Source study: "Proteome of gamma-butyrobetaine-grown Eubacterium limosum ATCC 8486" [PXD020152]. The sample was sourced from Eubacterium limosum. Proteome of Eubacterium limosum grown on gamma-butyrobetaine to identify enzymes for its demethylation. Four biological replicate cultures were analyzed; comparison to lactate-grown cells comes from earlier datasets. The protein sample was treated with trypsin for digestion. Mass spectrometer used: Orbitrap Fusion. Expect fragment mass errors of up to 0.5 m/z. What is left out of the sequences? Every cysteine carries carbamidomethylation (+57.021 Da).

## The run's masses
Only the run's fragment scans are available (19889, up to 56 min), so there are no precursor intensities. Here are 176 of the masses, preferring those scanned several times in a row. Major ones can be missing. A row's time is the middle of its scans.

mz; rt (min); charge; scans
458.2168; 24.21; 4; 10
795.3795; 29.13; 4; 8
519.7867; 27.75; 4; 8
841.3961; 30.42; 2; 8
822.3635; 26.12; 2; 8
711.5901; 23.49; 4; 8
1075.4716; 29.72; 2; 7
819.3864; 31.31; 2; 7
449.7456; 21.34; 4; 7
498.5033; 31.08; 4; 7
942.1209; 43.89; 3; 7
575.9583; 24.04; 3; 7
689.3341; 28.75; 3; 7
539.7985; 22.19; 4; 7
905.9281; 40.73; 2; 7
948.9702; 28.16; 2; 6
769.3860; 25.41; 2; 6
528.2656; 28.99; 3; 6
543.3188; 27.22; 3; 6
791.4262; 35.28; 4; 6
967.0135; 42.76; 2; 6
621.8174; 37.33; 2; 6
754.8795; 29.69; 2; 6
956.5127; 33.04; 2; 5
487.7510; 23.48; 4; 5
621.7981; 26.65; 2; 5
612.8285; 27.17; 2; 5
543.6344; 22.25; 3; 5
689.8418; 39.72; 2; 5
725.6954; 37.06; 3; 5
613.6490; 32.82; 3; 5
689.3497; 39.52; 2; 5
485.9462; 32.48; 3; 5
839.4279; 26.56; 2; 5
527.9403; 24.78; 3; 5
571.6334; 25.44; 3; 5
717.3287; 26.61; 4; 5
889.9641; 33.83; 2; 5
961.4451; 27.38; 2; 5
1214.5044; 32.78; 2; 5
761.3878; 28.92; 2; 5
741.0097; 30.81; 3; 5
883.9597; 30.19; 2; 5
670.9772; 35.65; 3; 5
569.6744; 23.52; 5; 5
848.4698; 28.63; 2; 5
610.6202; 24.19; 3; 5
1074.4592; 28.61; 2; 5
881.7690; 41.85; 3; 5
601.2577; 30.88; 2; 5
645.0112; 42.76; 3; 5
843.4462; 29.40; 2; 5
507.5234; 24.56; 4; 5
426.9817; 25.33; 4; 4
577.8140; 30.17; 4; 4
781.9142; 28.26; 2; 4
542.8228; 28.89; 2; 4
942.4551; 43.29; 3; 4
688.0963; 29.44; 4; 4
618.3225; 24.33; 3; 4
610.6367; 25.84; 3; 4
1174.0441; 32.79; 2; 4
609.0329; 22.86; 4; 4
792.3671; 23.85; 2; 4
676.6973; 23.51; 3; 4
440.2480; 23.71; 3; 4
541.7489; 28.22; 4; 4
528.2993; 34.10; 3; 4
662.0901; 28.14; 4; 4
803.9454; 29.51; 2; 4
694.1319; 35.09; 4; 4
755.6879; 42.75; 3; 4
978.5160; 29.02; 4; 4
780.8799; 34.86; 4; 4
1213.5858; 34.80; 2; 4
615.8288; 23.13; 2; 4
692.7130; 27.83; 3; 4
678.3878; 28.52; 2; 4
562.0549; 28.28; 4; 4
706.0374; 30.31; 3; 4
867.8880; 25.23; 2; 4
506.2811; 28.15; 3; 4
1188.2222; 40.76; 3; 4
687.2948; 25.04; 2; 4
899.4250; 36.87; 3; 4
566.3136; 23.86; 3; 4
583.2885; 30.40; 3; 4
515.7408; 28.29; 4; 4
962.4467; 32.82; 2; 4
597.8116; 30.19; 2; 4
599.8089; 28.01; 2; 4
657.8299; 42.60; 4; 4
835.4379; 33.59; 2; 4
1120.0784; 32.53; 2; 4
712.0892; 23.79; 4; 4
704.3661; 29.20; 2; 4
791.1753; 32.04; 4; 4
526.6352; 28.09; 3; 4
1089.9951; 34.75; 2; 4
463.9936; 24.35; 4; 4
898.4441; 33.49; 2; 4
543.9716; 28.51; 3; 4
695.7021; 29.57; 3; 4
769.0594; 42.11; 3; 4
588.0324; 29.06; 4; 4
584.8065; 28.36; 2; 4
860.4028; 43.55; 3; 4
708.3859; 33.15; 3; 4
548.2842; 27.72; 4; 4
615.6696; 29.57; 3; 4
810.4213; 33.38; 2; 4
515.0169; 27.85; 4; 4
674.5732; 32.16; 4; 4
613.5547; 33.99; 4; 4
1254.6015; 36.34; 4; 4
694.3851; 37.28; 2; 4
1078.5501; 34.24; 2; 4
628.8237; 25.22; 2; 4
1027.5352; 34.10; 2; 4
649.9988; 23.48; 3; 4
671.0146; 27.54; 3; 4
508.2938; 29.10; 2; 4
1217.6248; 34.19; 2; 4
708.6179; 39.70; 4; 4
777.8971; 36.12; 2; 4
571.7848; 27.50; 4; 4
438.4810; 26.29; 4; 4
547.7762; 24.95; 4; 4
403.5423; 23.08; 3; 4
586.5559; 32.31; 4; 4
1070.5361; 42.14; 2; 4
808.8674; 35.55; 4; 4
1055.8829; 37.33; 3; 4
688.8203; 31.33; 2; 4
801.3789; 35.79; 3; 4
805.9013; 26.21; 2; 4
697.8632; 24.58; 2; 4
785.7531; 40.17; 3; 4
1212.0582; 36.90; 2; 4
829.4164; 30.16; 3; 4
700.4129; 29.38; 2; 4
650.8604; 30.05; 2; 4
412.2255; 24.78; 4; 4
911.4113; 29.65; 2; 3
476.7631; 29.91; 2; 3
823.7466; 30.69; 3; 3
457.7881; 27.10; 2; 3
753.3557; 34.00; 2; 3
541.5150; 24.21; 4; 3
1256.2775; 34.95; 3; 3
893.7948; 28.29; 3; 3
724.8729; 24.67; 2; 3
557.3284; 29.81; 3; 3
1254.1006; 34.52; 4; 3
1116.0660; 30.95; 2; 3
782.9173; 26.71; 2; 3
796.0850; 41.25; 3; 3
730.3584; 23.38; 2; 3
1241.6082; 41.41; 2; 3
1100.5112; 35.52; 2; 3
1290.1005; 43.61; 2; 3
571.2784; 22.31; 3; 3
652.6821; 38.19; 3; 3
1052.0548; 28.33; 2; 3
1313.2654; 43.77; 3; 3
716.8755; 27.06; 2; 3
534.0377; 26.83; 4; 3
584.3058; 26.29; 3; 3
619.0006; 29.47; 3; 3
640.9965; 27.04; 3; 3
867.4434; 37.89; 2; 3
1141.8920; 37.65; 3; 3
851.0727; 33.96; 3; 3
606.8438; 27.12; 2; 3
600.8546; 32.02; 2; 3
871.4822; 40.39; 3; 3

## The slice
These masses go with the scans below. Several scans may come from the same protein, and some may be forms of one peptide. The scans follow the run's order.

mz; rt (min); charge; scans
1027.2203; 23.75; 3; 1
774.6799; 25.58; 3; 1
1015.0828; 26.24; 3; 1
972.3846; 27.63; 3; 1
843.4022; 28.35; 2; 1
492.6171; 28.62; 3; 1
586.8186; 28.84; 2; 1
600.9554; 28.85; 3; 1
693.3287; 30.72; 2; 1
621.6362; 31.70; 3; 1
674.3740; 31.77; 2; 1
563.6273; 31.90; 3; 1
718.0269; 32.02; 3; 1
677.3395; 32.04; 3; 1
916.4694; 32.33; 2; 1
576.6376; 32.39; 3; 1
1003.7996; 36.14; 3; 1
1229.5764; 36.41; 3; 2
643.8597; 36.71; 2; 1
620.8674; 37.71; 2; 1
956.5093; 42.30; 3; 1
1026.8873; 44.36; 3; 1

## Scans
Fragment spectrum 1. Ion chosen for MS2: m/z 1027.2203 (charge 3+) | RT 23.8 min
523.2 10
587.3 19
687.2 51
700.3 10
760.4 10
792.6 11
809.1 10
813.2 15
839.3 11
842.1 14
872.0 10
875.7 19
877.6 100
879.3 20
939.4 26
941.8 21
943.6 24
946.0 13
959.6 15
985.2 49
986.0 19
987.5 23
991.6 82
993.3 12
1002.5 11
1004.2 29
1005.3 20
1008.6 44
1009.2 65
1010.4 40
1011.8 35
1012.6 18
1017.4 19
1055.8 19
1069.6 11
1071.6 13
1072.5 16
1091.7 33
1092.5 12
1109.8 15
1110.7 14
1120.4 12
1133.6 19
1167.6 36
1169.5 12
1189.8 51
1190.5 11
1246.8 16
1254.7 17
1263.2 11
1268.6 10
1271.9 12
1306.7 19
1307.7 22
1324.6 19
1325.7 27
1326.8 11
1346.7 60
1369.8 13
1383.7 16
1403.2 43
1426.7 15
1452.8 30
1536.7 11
Marked peaks:
y5 587.3
y6 +L 700.3
y9 +LEI 1055.8
y11 +QA 1254.7
y12 +E 1383.7
y16^2 877.6
y17^2 +Q 941.8
y18^2 +S 985.2
b13 1324.6
b15 +PD 1536.7
b20^2 1011.8
b23^2 +LEI 1189.8
b26^2 +LEA 1346.7
b27^2 +L 1403.2
b13-18 1306.7
b13-17 1307.7
b11 or y10-17 1109.8
Putative peptide: ALGVDVDNLIVSQPDTGEQALEILEALVR isolated at M+2 - 45%; alternatively ALGVDVDN[Deamidated]LIVSQPDTGEQALEILEALVR isolated at M+1 - 25%; alternatively ALGVDVDNLIVSQ[Deamidated]PDTGEQALEILEALVR isolated at M+1 - 10%
The 1 Da shift has two readings: isotope or deamidation.
From: Protein RecA (recA, A0ABT5UK38)

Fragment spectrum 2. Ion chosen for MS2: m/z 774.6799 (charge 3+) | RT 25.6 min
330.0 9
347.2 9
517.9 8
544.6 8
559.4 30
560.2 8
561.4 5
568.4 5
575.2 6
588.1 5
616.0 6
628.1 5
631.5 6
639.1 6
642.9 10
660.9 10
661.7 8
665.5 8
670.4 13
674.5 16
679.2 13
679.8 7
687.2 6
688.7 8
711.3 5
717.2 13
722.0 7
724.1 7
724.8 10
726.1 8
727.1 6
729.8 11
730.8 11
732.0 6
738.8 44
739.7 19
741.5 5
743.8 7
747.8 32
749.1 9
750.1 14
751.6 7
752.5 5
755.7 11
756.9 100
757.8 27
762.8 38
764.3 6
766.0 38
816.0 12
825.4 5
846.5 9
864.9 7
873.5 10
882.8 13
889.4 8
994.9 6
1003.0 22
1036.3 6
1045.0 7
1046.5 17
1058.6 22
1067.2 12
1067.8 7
Marked peaks:
y3 +LSK 347.2
y5 +PD 559.4
y8 +ATD 846.5
y10 +AE 1046.5
y18^2 1003.0
y19^2 +E 1067.8
b7 749.1
b13^2 738.8
b16^2 +ATD 882.8
b19^2 +PDL 1045.0
y19-18^2 1058.6
b13-18^2 729.8
b15-18^2 816.0
b16-18^2 873.5
y6 or b12^2 674.5
y5 M+1 560.2
Putative peptide: TSENDSDERIEAEATDPDLSK - 99%
From: L-carnitine/gamma-butyrobetaine antiporter (B2M23_05505, A0AAC9QSV2)

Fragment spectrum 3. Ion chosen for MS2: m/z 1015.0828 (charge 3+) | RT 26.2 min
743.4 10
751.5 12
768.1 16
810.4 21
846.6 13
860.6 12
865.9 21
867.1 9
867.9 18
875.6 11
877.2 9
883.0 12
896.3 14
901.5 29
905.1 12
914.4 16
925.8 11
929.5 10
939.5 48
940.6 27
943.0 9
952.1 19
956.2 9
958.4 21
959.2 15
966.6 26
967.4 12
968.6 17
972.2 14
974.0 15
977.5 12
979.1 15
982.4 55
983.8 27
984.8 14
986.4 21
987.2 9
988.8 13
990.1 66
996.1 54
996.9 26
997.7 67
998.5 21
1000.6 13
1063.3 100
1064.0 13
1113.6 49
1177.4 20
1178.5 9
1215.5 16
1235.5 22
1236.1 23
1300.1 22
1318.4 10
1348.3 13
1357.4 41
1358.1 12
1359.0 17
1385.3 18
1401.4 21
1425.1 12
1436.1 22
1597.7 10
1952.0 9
Marked peaks:
y7 875.6
y13^2 810.4
y14^2 +D 867.9
y15^2 +D 925.8
y16^2 +E 990.1
y17^2 +F 1063.3
y20^2 +DEV 1235.5
y22^2 +DE 1357.4
y24^2 +AS 1436.1
y25^3 +D 996.1
b17^2 956.2
b24^2 1385.3
b25^3 +K 966.6
y8-18 986.4
Putative peptide: GDASDEDEVFEDDEELDEEQKNDDKK - 90%
From: Small basic protein (B2M23_19240, A0AAC9W4A5)

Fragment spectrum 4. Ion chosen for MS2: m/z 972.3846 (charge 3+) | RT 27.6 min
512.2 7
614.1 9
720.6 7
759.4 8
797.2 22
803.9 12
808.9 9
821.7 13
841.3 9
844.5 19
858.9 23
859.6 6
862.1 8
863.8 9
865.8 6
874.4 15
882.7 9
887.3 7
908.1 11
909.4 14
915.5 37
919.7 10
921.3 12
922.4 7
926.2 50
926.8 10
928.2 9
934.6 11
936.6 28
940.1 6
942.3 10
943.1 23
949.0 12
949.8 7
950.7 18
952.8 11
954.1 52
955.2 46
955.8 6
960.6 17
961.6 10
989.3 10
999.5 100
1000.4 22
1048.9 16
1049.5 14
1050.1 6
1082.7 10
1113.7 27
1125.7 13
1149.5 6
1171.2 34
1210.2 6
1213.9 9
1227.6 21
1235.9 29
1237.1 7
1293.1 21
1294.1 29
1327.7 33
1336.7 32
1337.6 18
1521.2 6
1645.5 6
Relative to scan 3, this peptide measures about 128.09 Da lighter. The peaks in common include scan 3's b17^2. Shifted by that mass, divided by the ion's charge: scan 3's y14^2 to 803.9 (y13^2 here), y16^2 to 926.2 (y15^2 here), y17^2 to 999.5 (y16^2 here), y20^2 to 1171.2 (y19^2 here), y22^2 to 1293.1 (y21^2 here).
Marked peaks:
y13^2 803.9
y15^2 +ED 926.2
y16^2 +F 999.5
y17^2 +V 1048.9
y18^2 +E 1113.7
y19^2 +D 1171.2
y20^2 +E 1235.9
y21^2 +D 1293.1
y22^2 +S 1336.7
y23^3 +A 915.5
b17^2 955.8
b23^2 1327.7
Putative peptide: GDASDEDEVFEDDEELDEEQKNDDK - 90%
From: Small basic protein (B2M23_19240, A0AAC9W4A5)

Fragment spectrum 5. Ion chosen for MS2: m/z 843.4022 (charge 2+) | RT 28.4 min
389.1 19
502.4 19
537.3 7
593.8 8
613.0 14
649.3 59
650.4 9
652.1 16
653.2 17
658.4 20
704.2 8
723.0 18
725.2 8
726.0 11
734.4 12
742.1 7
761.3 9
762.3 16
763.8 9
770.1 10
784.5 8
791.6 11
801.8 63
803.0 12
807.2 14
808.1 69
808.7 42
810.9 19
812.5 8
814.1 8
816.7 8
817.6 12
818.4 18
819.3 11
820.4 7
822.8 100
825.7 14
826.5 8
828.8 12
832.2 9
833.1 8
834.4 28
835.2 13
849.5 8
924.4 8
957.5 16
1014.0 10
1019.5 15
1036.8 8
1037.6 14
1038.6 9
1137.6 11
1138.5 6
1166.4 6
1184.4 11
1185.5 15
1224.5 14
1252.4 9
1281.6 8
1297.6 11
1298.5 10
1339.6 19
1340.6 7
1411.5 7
Marked peaks:
y3 +NQK 389.1
y4 +L 502.4
y5 +F 649.3
y6 +I 762.3
y7 +S 849.5
y9 +CQ 1137.6
y10 +D 1252.4
y11 +S 1339.6
y12^2 +Q 734.4
y13^2 +A 770.1
b8 924.4
b9 +I 1037.6
b10 +F 1184.4
b11 +L 1297.6
b12 +N 1411.5
b9-18 1019.5
b10-18 1166.4
prec-18^2 834.4
y5 M+1 650.4
b9 M+1 1038.6
y9 M+1 1138.5
b11 M+1 1298.5
y11 M+1 1340.6
Putative peptide: FAQSDCQSIFLNQK - 99%
From: AMMECR1 domain-containing protein (B2M23_02300, A0AAC9QRS2)

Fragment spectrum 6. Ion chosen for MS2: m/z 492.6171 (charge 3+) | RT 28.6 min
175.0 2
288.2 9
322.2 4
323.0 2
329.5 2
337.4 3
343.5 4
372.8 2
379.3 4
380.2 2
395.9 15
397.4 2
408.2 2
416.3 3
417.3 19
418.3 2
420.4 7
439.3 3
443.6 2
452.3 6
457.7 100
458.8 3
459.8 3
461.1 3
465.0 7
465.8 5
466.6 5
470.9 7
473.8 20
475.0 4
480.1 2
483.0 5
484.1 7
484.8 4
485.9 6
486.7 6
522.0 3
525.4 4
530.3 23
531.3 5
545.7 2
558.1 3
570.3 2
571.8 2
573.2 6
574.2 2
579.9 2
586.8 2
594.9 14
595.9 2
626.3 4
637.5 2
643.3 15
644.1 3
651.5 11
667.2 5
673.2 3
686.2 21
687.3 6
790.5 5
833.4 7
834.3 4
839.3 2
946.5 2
Marked peaks:
y1 +R 175.0
y2 +L 288.2
y3 +Q 416.3
y4 +N 530.3
y5 +I 643.3
y6 +F 790.5
y6^2 395.9
y7^2 +I 452.3
b6 573.2
b7 +I 686.2
b8 +F 833.4
b8^2 417.3
b9 +I 946.5
b9^2 473.8
b11^2 +NQ 594.9
b12^2 +L 651.5
y4 M+1 531.3
b6 M+1 574.2
y5 M+1 644.1
b7 M+1 687.3
b8 M+1 834.3
Putative peptide: KSNTAAIFINQLR - 99%
From: Protein RecA (recA, A0ABT5UK38)

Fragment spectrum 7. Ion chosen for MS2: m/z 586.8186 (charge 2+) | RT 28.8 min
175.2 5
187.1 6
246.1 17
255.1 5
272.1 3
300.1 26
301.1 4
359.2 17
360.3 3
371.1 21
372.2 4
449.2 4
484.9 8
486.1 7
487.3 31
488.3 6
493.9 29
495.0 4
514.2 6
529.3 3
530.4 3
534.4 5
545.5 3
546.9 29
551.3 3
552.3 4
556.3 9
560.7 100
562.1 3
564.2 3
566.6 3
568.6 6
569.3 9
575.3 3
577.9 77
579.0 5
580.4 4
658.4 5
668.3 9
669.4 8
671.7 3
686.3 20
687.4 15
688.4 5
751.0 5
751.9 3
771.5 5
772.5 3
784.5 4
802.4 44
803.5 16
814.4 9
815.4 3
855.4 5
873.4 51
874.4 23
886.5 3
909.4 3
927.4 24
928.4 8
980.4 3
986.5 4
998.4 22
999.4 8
Marked peaks:
y1 +R 175.2
y2 +A 246.1
y3 +L 359.2
y4 +Q 487.3
y6 +TV 687.4
y7 +D 802.4
y8 +A 873.4
y9 +L 986.5
y9^2 493.9
y10^2 +A 529.3
b2 +DA 187.1
b3 +L 300.1
b4 +A 371.1
b5 +D 486.1
b7 +TV 686.3
b8 +Q 814.4
b9 +L 927.4
b10 +A 998.4
y5-17 569.3
y7-18 784.5
y8-18 855.4
y9-18^2 484.9
b7-18 668.3
b9-18 909.4
b10-18 980.4
a3 272.1
prec-18^2 577.9
y3 M+1 360.3
b4 M+1 372.2
y4 M+1 488.3
y6 M+1 688.4
y7 M+1 803.5
b8 M+1 815.4
y8 M+1 874.4
b9 M+1 928.4
b10 M+1 999.4
Putative peptide: DALADTVQLAR - 99%
From: Phospholipase C/D domain-containing protein (B2M23_02305, A0AAC9QRM0)

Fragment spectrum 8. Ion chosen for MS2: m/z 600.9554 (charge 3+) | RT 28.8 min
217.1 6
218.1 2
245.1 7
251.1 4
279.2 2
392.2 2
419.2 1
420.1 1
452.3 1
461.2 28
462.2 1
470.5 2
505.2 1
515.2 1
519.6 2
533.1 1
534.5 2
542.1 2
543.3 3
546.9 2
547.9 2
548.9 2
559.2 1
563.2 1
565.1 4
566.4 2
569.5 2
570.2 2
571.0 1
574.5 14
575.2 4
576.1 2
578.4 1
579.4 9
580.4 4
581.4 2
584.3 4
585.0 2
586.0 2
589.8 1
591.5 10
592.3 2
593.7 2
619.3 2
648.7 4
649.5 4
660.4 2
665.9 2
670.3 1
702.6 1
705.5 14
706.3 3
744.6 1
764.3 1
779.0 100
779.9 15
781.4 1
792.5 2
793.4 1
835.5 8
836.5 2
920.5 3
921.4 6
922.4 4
Marked peaks:
y5 591.5
y10^2 584.3
y13^2 +FLE 779.0
y14^2 +I 835.5
b2 +MI 245.1
b3 +F 392.2
b13^2 792.5
y5-17 574.5
y8-18^2 461.2
a2 217.1
y6 or y12^2 705.5
y5 M+1 592.3
Putative peptide: MIFLEVEHPNEEDAK - 99%
From: N-acetyltransferase (B2M23_18050, A0AAC9W4M4)

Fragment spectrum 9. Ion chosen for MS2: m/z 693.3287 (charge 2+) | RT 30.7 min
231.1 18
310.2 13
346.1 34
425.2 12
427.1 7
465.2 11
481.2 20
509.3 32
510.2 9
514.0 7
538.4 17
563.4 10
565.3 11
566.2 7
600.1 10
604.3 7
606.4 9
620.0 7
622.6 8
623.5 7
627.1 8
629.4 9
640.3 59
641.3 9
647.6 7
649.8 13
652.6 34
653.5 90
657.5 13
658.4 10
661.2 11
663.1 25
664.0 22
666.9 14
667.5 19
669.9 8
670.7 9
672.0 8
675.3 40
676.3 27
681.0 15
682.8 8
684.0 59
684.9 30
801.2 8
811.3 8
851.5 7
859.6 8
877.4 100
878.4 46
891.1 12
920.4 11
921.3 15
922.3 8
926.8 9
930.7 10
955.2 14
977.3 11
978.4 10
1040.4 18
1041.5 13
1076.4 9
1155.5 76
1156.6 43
Marked peaks:
y2 +YK 310.2
y3 +D 425.2
y4 +L 538.4
y7 +PEI 877.4
y8 +Y 1040.4
y9 +D 1155.5
b2 +TE 231.1
b3 +D 346.1
b4 +Y 509.3
b9 1076.4
a4 481.2
prec-18^2 684.0
b4 M+1 510.2
y7 M+1 878.4
y8 M+1 1041.5
y9 M+1 1156.6
Putative peptide: TEDYPEILDYK - 99%
From: Peptidase T (pepT, A0AAC9QTU1)

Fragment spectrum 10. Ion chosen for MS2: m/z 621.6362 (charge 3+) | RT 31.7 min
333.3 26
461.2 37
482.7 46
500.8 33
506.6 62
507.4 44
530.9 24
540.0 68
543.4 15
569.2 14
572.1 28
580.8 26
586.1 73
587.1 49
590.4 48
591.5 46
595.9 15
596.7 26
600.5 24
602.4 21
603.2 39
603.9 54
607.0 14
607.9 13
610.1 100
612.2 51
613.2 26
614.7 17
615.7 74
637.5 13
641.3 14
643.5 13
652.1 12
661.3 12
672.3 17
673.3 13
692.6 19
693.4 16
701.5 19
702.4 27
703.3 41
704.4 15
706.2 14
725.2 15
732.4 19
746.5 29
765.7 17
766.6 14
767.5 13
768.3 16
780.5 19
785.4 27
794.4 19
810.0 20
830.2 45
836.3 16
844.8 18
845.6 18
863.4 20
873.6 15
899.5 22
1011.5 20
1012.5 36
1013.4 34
Marked peaks:
y3 +GTR 333.3
y4 +Q 461.2
y5 +E 590.4
y6 +L 703.3
y7 +C 863.4
y8^2 +T 482.7
y9^2 +N 540.0
y12^2 +QEI 725.2
b5 543.4
b6 +E 672.3
b7 +I 785.4
b8 +N 899.5
b9^2 +T 500.8
b10^2 +C 580.8
b11^2 +L 637.5
b14^2 +EQG 794.4
prec-18^3 615.7
y6 M+1 704.4
Putative peptide: VSVEQEINTCLEQGTR - 99%
From: GGDEF domain-containing protein (B2M23_16865, A0AAC9QWP2)

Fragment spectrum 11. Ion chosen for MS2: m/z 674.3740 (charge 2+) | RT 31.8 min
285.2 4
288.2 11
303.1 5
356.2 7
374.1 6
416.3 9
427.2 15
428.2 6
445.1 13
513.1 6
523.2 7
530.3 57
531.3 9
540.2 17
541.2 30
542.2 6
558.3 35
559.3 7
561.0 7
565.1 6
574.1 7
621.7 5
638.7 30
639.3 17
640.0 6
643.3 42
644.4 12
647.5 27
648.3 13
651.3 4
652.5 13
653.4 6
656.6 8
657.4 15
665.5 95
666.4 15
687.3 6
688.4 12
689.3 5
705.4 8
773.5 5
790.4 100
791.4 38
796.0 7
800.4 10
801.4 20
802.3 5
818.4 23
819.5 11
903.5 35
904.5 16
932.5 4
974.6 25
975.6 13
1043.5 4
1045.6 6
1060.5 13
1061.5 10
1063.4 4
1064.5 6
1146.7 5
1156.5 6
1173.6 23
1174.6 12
Relative to scan 6, this peptide measures about 128.10 Da lighter. Recurring here: scan 6's y2, y3, y4, y5 and y6. Shifted by that mass: scan 6's b6 to 445.1 (b5 here), b7 to 558.3 (b6 here), b8 to 705.4 (b7 here), b9 to 818.4 (b8 here).
Marked peaks:
y2 +LR 288.2
y3 +Q 416.3
y4 +N 530.3
y5 +I 643.3
y6 +F 790.4
y7 +I 903.5
y8 +A 974.6
y9 +A 1045.6
y9^2 523.2
y10 +T 1146.7
b3 +SNT 303.1
b4 +A 374.1
b5 +A 445.1
b6 +I 558.3
b7 +F 705.4
b8 +I 818.4
b9 +N 932.5
b10 +Q 1060.5
b11 +L 1173.6
y6-17 773.5
b3-18 285.2
b4-18 356.2
b5-18 427.2
b6-18 540.2
b6-17 541.2
b7-18 687.3
b7-17 688.4
b8-18 800.4
b8-17 801.4
b10-17 1043.5
b11-17 1156.5
prec-18^2 665.5
y4 M+1 531.3
b6-17 M+1 542.2
b6 M+1 559.3
y5 M+1 644.4
b7-17 M+1 689.3
y6 M+1 791.4
b8-17 M+1 802.3
b8 M+1 819.5
y7 M+1 904.5
y8 M+1 975.6
b10 M+1 1061.5
b11 M+1 1174.6
Putative peptide: SNTAAIFINQLR - 99%
From: Protein RecA (recA, A0ABT5UK38)

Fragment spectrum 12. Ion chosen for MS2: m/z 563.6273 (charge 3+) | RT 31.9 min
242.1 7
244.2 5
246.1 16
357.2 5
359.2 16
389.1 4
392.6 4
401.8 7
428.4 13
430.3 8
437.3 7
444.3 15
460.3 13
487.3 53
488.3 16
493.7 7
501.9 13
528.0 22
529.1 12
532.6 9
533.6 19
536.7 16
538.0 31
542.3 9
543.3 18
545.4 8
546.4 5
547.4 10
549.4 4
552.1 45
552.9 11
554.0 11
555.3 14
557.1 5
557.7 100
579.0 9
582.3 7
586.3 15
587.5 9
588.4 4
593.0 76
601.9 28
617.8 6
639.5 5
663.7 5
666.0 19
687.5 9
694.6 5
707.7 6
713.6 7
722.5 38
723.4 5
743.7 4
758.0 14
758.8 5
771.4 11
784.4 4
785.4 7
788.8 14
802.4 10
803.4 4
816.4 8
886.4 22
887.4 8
Compared with scan 7, this peptide measures about 516.24 Da heavier. The peaks in common include that scan's y2, y3, y4, y6 and y7. Moved by the same mass: that scan's b3 to 816.4 (b7 here).
Marked peaks:
y2 +AR 246.1
y3 +L 359.2
y4 +Q 487.3
y5 +V 586.3
y6 +T 687.5
y7 +D 802.4
y7^2 401.8
y8^2 +A 437.3
y13^2 707.7
b3 +DCI 389.1
b7 816.4
b8^2 +A 444.3
b9^2 +D 501.9
b10^2 +T 552.1
b11^2 +V 601.9
b12^2 +Q 666.0
b13^2 +L 722.5
b14^2 +A 758.0
b10-18^2 543.3
b11-18^2 593.0
prec-18^3 557.7
y4 M+1 488.3
y7 M+1 803.4
Putative peptide: DCIKDALADTVQLAR - 99%
From: Phospholipase C/D domain-containing protein (B2M23_02305, A0AAC9QRM0)

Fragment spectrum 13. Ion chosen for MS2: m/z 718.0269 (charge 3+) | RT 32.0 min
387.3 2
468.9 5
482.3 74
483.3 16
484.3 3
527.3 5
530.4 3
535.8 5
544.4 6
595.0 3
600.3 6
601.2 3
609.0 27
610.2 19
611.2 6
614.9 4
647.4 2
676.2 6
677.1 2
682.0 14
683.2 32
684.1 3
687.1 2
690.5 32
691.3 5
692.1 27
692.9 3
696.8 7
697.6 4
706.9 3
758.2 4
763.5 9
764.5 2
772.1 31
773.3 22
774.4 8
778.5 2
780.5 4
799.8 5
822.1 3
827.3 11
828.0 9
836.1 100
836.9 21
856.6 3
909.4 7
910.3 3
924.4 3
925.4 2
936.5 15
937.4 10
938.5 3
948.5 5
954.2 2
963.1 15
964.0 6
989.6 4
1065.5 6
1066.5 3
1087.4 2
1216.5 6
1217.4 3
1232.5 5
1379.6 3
Marked peaks:
y4 482.3
y5 +Q 610.2
y6 +Y 773.3
y7 +Y 936.5
y8 +E 1065.5
y9^2 +Y 614.9
y15^2 963.1
b8 924.4
b9 +Y 1087.4
b9^2 544.4
b10 +E 1216.5
b10^2 609.0
b11 +Y 1379.6
b11^2 690.5
b12^2 +Y 772.1
b13^2 +Q 836.1
b16^2 +PPL 989.6
b13-18^2 or b13-17^2 827.3
y4 M+1 483.3
y5 M+1 611.2
y6 M+1 774.4
y7 M+1 937.4
y8 M+1 1066.5
b10 M+1 1217.4
Putative peptide: NLGFHLNQYEYYQPPLR - 99%
From: N-acetyltransferase (B2M23_18050, A0AAC9W4M4)

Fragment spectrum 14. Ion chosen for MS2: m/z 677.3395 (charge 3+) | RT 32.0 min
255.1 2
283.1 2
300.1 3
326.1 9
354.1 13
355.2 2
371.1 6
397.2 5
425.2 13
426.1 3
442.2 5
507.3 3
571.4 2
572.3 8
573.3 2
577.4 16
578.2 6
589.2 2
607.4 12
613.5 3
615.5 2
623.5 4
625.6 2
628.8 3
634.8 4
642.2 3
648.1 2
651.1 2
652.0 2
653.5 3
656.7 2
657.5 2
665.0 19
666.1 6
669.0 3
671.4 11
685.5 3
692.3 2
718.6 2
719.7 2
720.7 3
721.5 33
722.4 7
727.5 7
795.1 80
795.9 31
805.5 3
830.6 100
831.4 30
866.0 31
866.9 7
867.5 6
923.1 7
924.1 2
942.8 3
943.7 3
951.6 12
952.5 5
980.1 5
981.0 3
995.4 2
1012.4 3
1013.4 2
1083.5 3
Marked peaks:
y5 577.4
y6 +D 692.3
y7 +L 805.5
y11^2 607.4
y12^2 +D 665.0
y13^2 +I 721.5
y14^2 +F 795.1
y15^2 +A 830.6
y16^2 +A 866.0
y17^2 +N 923.1
y18^2 +G 951.6
y19^2 +G 980.1
b4 300.1
b5 +A 371.1
b6 +A 442.2
b7 +F 589.2
b15^2 727.5
b5-17 354.1
b6-17 425.2
b7-17 or y10^2 572.3
prec-18^3 671.4
b5-17 M+1 355.2
b6-17 M+1 426.1
y5 M+1 578.2
Putative peptide: AGGNAAFIDAEHALDPVYAK - 99%
From: Protein RecA (recA, A0ABT5UK38)

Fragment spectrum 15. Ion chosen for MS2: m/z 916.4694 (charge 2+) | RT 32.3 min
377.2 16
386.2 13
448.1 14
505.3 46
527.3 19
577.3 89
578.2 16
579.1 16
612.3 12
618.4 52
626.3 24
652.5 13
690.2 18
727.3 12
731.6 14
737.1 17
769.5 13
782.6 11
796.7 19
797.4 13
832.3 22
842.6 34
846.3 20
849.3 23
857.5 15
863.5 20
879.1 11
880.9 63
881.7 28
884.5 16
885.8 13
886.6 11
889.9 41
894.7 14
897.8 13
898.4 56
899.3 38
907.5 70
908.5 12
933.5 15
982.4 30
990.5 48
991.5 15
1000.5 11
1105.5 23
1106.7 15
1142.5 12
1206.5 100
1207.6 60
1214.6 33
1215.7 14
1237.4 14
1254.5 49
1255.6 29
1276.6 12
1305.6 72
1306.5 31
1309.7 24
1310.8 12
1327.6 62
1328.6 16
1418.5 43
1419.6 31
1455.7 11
Marked peaks:
y3 +DDK 377.2
y4 +A 448.1
y5 +G 505.3
y6 +L 618.4
y7 +L 731.6
y8 +T 832.3
y9 +T 933.5
y10 +G 990.5
y11 +D 1105.5
y12 +T 1206.5
y13 +V 1305.6
y14 +I 1418.5
b5 527.3
b6 +V 626.3
b7 +T 727.3
b8 +D 842.6
b10 +GT 1000.5
b12 +TL 1214.6
b13 +L 1327.6
b15 +GA 1455.7
b10-18 982.4
b13-18 1309.7
a4 386.2
prec-18^2 907.5
y10 M+1 991.5
y11 M+1 1106.7
y12 M+1 1207.6
b12 M+1 1215.7
y13 M+1 1306.5
b13-18 M+1 1310.8
b13 M+1 1328.6
y14 M+1 1419.6
Putative peptide: GQDIIVTDGTTLLGADDK - 99%
From: Peptidase T (pepT, A0AAC9QTU1)

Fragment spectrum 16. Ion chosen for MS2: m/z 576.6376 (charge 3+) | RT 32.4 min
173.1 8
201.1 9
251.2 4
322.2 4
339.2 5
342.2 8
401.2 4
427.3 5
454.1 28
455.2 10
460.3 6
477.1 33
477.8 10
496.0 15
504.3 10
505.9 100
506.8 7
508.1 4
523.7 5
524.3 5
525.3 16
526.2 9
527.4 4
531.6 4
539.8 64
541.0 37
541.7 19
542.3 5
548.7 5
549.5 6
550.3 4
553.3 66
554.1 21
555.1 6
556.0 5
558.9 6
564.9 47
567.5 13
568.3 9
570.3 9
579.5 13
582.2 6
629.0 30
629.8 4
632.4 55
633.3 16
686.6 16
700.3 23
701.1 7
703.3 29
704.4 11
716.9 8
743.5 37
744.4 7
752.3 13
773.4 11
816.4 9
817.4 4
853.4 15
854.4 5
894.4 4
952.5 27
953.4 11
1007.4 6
Marked peaks:
y4 460.3
y6 +GD 632.4
y7 +A 703.3
y8 +L 816.4
y9^2 +H 477.1
y10^2 +G 505.9
y11^2 +F 579.5
y12^2 +V 629.0
y13^2 +D 686.6
y14^2 +N 743.5
y14^3 496.0
b10^2 548.7
y3-17 342.2
b3-18 339.2
b4-18 454.1
b5-18 553.3
b6-18 700.3
b8-18 894.4
b9-18 1007.4
b9-18^2 504.3
b10-18^2 539.8
b4-18 M+1 455.2
b5-18 M+1 554.1
y6 M+1 633.3
b6-18 M+1 701.1
y7 M+1 704.4
y8 M+1 817.4
Putative peptide: EINDVFGHLAGDTVLK - 99%
From: GGDEF domain-containing protein (B2M23_16865, A0AAC9QWP2)

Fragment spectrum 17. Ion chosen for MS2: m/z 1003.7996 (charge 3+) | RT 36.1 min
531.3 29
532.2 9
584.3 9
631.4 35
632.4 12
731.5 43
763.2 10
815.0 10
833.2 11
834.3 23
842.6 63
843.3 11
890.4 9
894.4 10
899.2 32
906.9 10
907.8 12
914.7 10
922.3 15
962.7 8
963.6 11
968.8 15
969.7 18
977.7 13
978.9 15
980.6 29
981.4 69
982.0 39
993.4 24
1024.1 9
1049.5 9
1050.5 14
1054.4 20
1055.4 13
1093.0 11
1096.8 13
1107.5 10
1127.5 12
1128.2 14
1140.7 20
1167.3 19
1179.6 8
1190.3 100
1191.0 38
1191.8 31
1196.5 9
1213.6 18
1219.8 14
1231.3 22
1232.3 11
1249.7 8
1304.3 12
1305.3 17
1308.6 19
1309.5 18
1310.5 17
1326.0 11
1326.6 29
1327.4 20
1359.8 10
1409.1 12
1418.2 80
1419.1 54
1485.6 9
Marked peaks:
y4 531.3
y6 +SL 731.5
y7 +Y 894.4
y8 +C 1054.4
y9^2 +I 584.3
y15^2 842.6
y16^2 +I 899.2
y17^2 +Y 980.6
y18^2 +S 1024.1
y23^2 1305.3
b9 963.6
b10 +S 1050.5
b11 +Y 1213.6
b12 +I 1326.6
b26^2 1418.2
b11-17 1196.5
b12-18 1308.6
b19-18^2 969.7
y4 M+1 532.2
y8 M+1 1055.4
b12-18 M+1 1309.5
b12 M+1 1327.4
Putative peptide: LTSVFDDNASYIGTGDGEICYSLEQVR - 90%
From: GGDEF domain-containing protein (B2M23_16865, A0AAC9QWP2)

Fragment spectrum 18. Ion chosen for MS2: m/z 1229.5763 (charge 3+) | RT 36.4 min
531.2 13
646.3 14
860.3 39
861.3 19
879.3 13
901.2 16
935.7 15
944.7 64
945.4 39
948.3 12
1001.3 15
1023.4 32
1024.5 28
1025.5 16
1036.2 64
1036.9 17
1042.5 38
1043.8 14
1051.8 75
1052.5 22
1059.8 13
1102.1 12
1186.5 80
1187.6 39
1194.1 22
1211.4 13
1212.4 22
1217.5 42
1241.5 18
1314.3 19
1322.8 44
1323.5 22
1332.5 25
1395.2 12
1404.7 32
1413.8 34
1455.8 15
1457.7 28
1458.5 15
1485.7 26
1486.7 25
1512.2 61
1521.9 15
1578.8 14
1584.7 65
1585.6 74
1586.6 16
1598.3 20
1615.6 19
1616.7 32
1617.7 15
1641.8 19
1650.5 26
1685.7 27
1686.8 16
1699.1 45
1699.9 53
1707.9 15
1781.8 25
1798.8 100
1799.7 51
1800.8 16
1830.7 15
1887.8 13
Marked peaks: nothing assigned
Putative peptide: none found

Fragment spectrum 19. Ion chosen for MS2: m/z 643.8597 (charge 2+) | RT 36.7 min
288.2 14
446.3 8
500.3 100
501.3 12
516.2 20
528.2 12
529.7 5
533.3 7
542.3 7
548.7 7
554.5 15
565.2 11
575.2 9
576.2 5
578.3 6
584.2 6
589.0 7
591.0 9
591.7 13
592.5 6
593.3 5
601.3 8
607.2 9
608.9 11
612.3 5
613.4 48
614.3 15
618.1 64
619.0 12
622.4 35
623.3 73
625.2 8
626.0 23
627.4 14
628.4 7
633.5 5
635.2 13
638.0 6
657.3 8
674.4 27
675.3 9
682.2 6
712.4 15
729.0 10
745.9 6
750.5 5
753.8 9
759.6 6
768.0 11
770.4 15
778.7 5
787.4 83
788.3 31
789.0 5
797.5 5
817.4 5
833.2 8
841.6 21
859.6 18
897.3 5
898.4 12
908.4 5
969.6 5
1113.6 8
Marked peaks:
y2 +IR 288.2
y4 +PD 500.3
y5 +L 613.4
y6 +V 712.4
y7 +E 841.6
y8 +Q 969.6
b4 446.3
b5 +E 575.2
b6 +V 674.4
b7 +L 787.4
b6-17 657.3
b7-17 770.4
prec-18^2 635.2
y4 M+1 501.3
b5 M+1 576.2
y5 M+1 614.3
b6 M+1 675.3
b7 M+1 788.3
Putative peptide: GFLQEVLPDIR - 99%
From: Rpn family recombination-promoting nuclease/putative transposase (B2M23_11070, A0AAC9QUV7)

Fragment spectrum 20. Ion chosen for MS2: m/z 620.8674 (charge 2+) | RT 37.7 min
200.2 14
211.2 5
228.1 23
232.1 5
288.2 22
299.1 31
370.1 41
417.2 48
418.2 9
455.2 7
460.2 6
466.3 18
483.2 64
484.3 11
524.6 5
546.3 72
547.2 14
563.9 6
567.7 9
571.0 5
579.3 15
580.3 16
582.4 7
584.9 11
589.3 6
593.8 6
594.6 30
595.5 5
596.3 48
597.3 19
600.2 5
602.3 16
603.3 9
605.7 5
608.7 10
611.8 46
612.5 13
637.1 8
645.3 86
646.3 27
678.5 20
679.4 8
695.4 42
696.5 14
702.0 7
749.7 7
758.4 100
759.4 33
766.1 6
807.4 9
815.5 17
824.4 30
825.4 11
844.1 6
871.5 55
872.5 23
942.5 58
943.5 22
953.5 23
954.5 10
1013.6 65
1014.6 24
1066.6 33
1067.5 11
Marked peaks:
y2 +LR 288.2
y3 +E 417.2
y4 +E 546.3
y5 +V 645.3
y6 +L 758.4
y7 +I 871.5
y8 +A 942.5
y9 +A 1013.6
y10^2 +L 563.9
b2 +NL 228.1
b3 +A 299.1
b4 +A 370.1
b5 +I 483.2
b6 +L 596.3
b7 +V 695.4
b8 +E 824.4
b9 +E 953.5
b10 +L 1066.6
b2-17 211.2
b5-17 466.3
b6-17 579.3
b7-17 678.5
b8-17 807.4
a2 200.2
a5 455.2
prec-18^2 611.8
y3 M+1 418.2
b5 M+1 484.3
y4 M+1 547.2
b6 M+1 597.3
y5 M+1 646.3
b7-17 M+1 679.4
b7 M+1 696.5
y6 M+1 759.4
b8 M+1 825.4
y7 M+1 872.5
y8 M+1 943.5
b9 M+1 954.5
y9 M+1 1014.6
b10 M+1 1067.5
Putative peptide: NLAAILVEELR - 99%
From: Peptidase T (pepT, A0AAC9QTU1)

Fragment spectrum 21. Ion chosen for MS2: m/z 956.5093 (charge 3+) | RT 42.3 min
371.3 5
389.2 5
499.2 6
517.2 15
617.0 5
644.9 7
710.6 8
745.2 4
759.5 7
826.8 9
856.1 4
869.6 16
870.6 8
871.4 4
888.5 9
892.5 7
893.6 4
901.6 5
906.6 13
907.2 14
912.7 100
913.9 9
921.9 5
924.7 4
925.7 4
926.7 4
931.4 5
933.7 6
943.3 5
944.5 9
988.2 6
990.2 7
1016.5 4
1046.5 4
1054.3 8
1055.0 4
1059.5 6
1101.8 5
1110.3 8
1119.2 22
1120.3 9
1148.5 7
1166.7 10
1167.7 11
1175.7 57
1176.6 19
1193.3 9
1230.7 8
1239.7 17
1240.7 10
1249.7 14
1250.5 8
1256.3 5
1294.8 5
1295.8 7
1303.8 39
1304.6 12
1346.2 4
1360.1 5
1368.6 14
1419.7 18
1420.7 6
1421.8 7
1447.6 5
Marked peaks:
y3 +QEL 389.2
y4 +K 517.2
y6 +EL 759.5
y7 +E 888.5
y12 1447.6
y18^2 988.2
y23^2 1256.3
b8 892.5
b11 +ANA 1148.5
b12 +T 1249.7
b14 +GL 1419.7
b14^2 710.6
b18^2 933.7
b19^2 +I 990.2
b21^2 +EE 1119.2
b22^2 +L 1175.7
b23^2 +K 1239.7
b24^2 +Q 1303.8
b25^2 +E 1368.6
y4-18 499.2
b13-18^2 644.9
b21-18^2 1110.3
b22-18^2 1166.7
b23-18^2 1230.7
b8 M+1 893.6
b12 M+1 1250.5
b14 M+1 1420.7
Putative peptide: QNLPVNLIANATGLSETEIEELKQEL isolated at M+1 - 90%
From: Rpn family recombination-promoting nuclease/putative transposase (B2M23_11070, A0AAC9QUV7)

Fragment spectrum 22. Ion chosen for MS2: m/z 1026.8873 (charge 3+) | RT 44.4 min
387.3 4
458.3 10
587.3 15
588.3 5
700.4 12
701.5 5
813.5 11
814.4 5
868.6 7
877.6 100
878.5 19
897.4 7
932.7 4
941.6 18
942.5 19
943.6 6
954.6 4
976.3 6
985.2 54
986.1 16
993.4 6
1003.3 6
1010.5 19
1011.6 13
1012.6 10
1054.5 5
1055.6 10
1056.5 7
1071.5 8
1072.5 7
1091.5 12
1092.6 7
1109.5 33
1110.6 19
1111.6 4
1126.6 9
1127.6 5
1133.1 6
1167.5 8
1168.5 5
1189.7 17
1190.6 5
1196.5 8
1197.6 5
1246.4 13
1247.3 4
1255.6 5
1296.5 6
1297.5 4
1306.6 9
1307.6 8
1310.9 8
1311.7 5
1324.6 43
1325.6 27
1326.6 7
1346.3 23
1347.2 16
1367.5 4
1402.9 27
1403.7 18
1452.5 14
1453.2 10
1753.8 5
Marked peaks:
y3 +LVR 387.3
y4 +A 458.3
y5 +E 587.3
y6 +L 700.4
y7 +I 813.5
y8 +E 942.5
y9 +L 1055.6
y10 +A 1126.6
y16 1753.8
y16^2 877.6
y17^2 +Q 941.6
y18^2 +S 985.2
b9 897.4
b10 +I 1010.5
b11 +V 1109.5
b12 +S 1196.5
b13 +Q 1324.6
b22^2 1133.1
b23^2 +I 1189.7
b24^2 +L 1246.4
b25^2 +E 1310.9
b26^2 +A 1346.3
b27^2 +L 1402.9
b28^2 +V 1452.5
b10-17 993.4
b13-18 1306.6
y20^2 or b11-18 1091.5
y5 M+1 588.3
y6 M+1 701.5
y7 M+1 814.4
y8 M+1 943.6
b10 M+1 1011.6
y9 M+1 1056.5
b11 M+1 1110.6
y10 M+1 1127.6
b12 M+1 1197.6
b13 M+1 1325.6
Putative peptide: ALGVDVDNLIVSQPDTGEQALEILEALVR isolated at M+1 - 99%
From: Protein RecA (recA, A0ABT5UK38)

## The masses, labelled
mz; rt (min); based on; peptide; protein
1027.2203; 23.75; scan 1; ALGVDVDNLIVSQPDTGEQALEILEALVR isolated at M+2 (uncertain); recA
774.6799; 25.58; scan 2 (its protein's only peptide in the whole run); TSENDSDERIEAEATDPDLSK; L-carnitine/gamma-butyrobetaine antiporter (A0AAC9QSV2) (rests on one peptide)
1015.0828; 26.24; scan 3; GDASDEDEVFEDDEELDEEQKNDDKK; Small basic protein (A0AAC9W4A5)
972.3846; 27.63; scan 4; GDASDEDEVFEDDEELDEEQKNDDK; Small basic protein (A0AAC9W4A5)
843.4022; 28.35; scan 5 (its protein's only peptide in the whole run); FAQSDCQSIFLNQK; AMMECR1 domain-containing protein (A0AAC9QRS2) (rests on one peptide)
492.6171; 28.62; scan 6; KSNTAAIFINQLR; recA
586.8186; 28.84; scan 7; DALADTVQLAR; Phospholipase C/D domain-containing protein (A0AAC9QRM0)
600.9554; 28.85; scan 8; MIFLEVEHPNEEDAK; N-acetyltransferase (A0AAC9W4M4)
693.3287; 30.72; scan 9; TEDYPEILDYK; pepT
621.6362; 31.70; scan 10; VSVEQEINTCLEQGTR; GGDEF domain-containing protein (A0AAC9QWP2)
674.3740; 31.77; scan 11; SNTAAIFINQLR; recA
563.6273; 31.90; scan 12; DCIKDALADTVQLAR; Phospholipase C/D domain-containing protein (A0AAC9QRM0)
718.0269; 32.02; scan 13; NLGFHLNQYEYYQPPLR; N-acetyltransferase (A0AAC9W4M4)
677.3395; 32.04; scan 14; AGGNAAFIDAEHALDPVYAK; recA
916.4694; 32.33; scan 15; GQDIIVTDGTTLLGADDK; pepT
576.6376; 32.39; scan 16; EINDVFGHLAGDTVLK; GGDEF domain-containing protein (A0AAC9QWP2)
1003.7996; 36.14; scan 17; LTSVFDDNASYIGTGDGEICYSLEQVR; GGDEF domain-containing protein (A0AAC9QWP2)
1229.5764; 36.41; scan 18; unknown; -
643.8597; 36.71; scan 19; GFLQEVLPDIR; Rpn family recombination-promoting nuclease/putative transposase (A0AAC9QUV7)
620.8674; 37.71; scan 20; NLAAILVEELR; pepT
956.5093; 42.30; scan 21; QNLPVNLIANATGLSETEIEELKQEL isolated at M+1; Rpn family recombination-promoting nuclease/putative transposase (A0AAC9QUV7)
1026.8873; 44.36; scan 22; ALGVDVDNLIVSQPDTGEQALEILEALVR isolated at M+1; recA

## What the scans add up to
- Scans 1, 6, 11, 14 and 22: 4 peptides of Protein RecA (recA, A0ABT5UK38). These scans cover residues 101-149 and 199-211 of its 386 residues.
- Scans 3 and 4: 2 peptides of Small basic protein (B2M23_19240, A0AAC9W4A5). These scans cover residues 169-194 of its 208 residues.
- Scans 7 and 12: 2 peptides of Phospholipase C/D domain-containing protein (B2M23_02305, A0AAC9QRM0). These scans cover residues 192-206 of its 333 residues.
- Scans 8 and 13: 2 peptides of N-acetyltransferase (B2M23_18050, A0AAC9W4M4). These scans cover residues 103-117 and 125-141 of its 181 residues.
- Scans 9, 15 and 20: 3 peptides of Peptidase T (pepT, A0AAC9QTU1). These scans cover residues 33-43 and 115-143 of its 405 residues.
- Scans 10, 16 and 17: 3 peptides of GGDEF domain-containing protein (B2M23_16865, A0AAC9QWP2). These scans cover residues 28-54, 179-194 and 207-222 of its 324 residues.
- Scans 19 and 21: 2 peptides of Rpn family recombination-promoting nuclease/putative transposase (B2M23_11070, A0AAC9QUV7). These scans cover residues 28-38 and 247-272 of its 272 residues.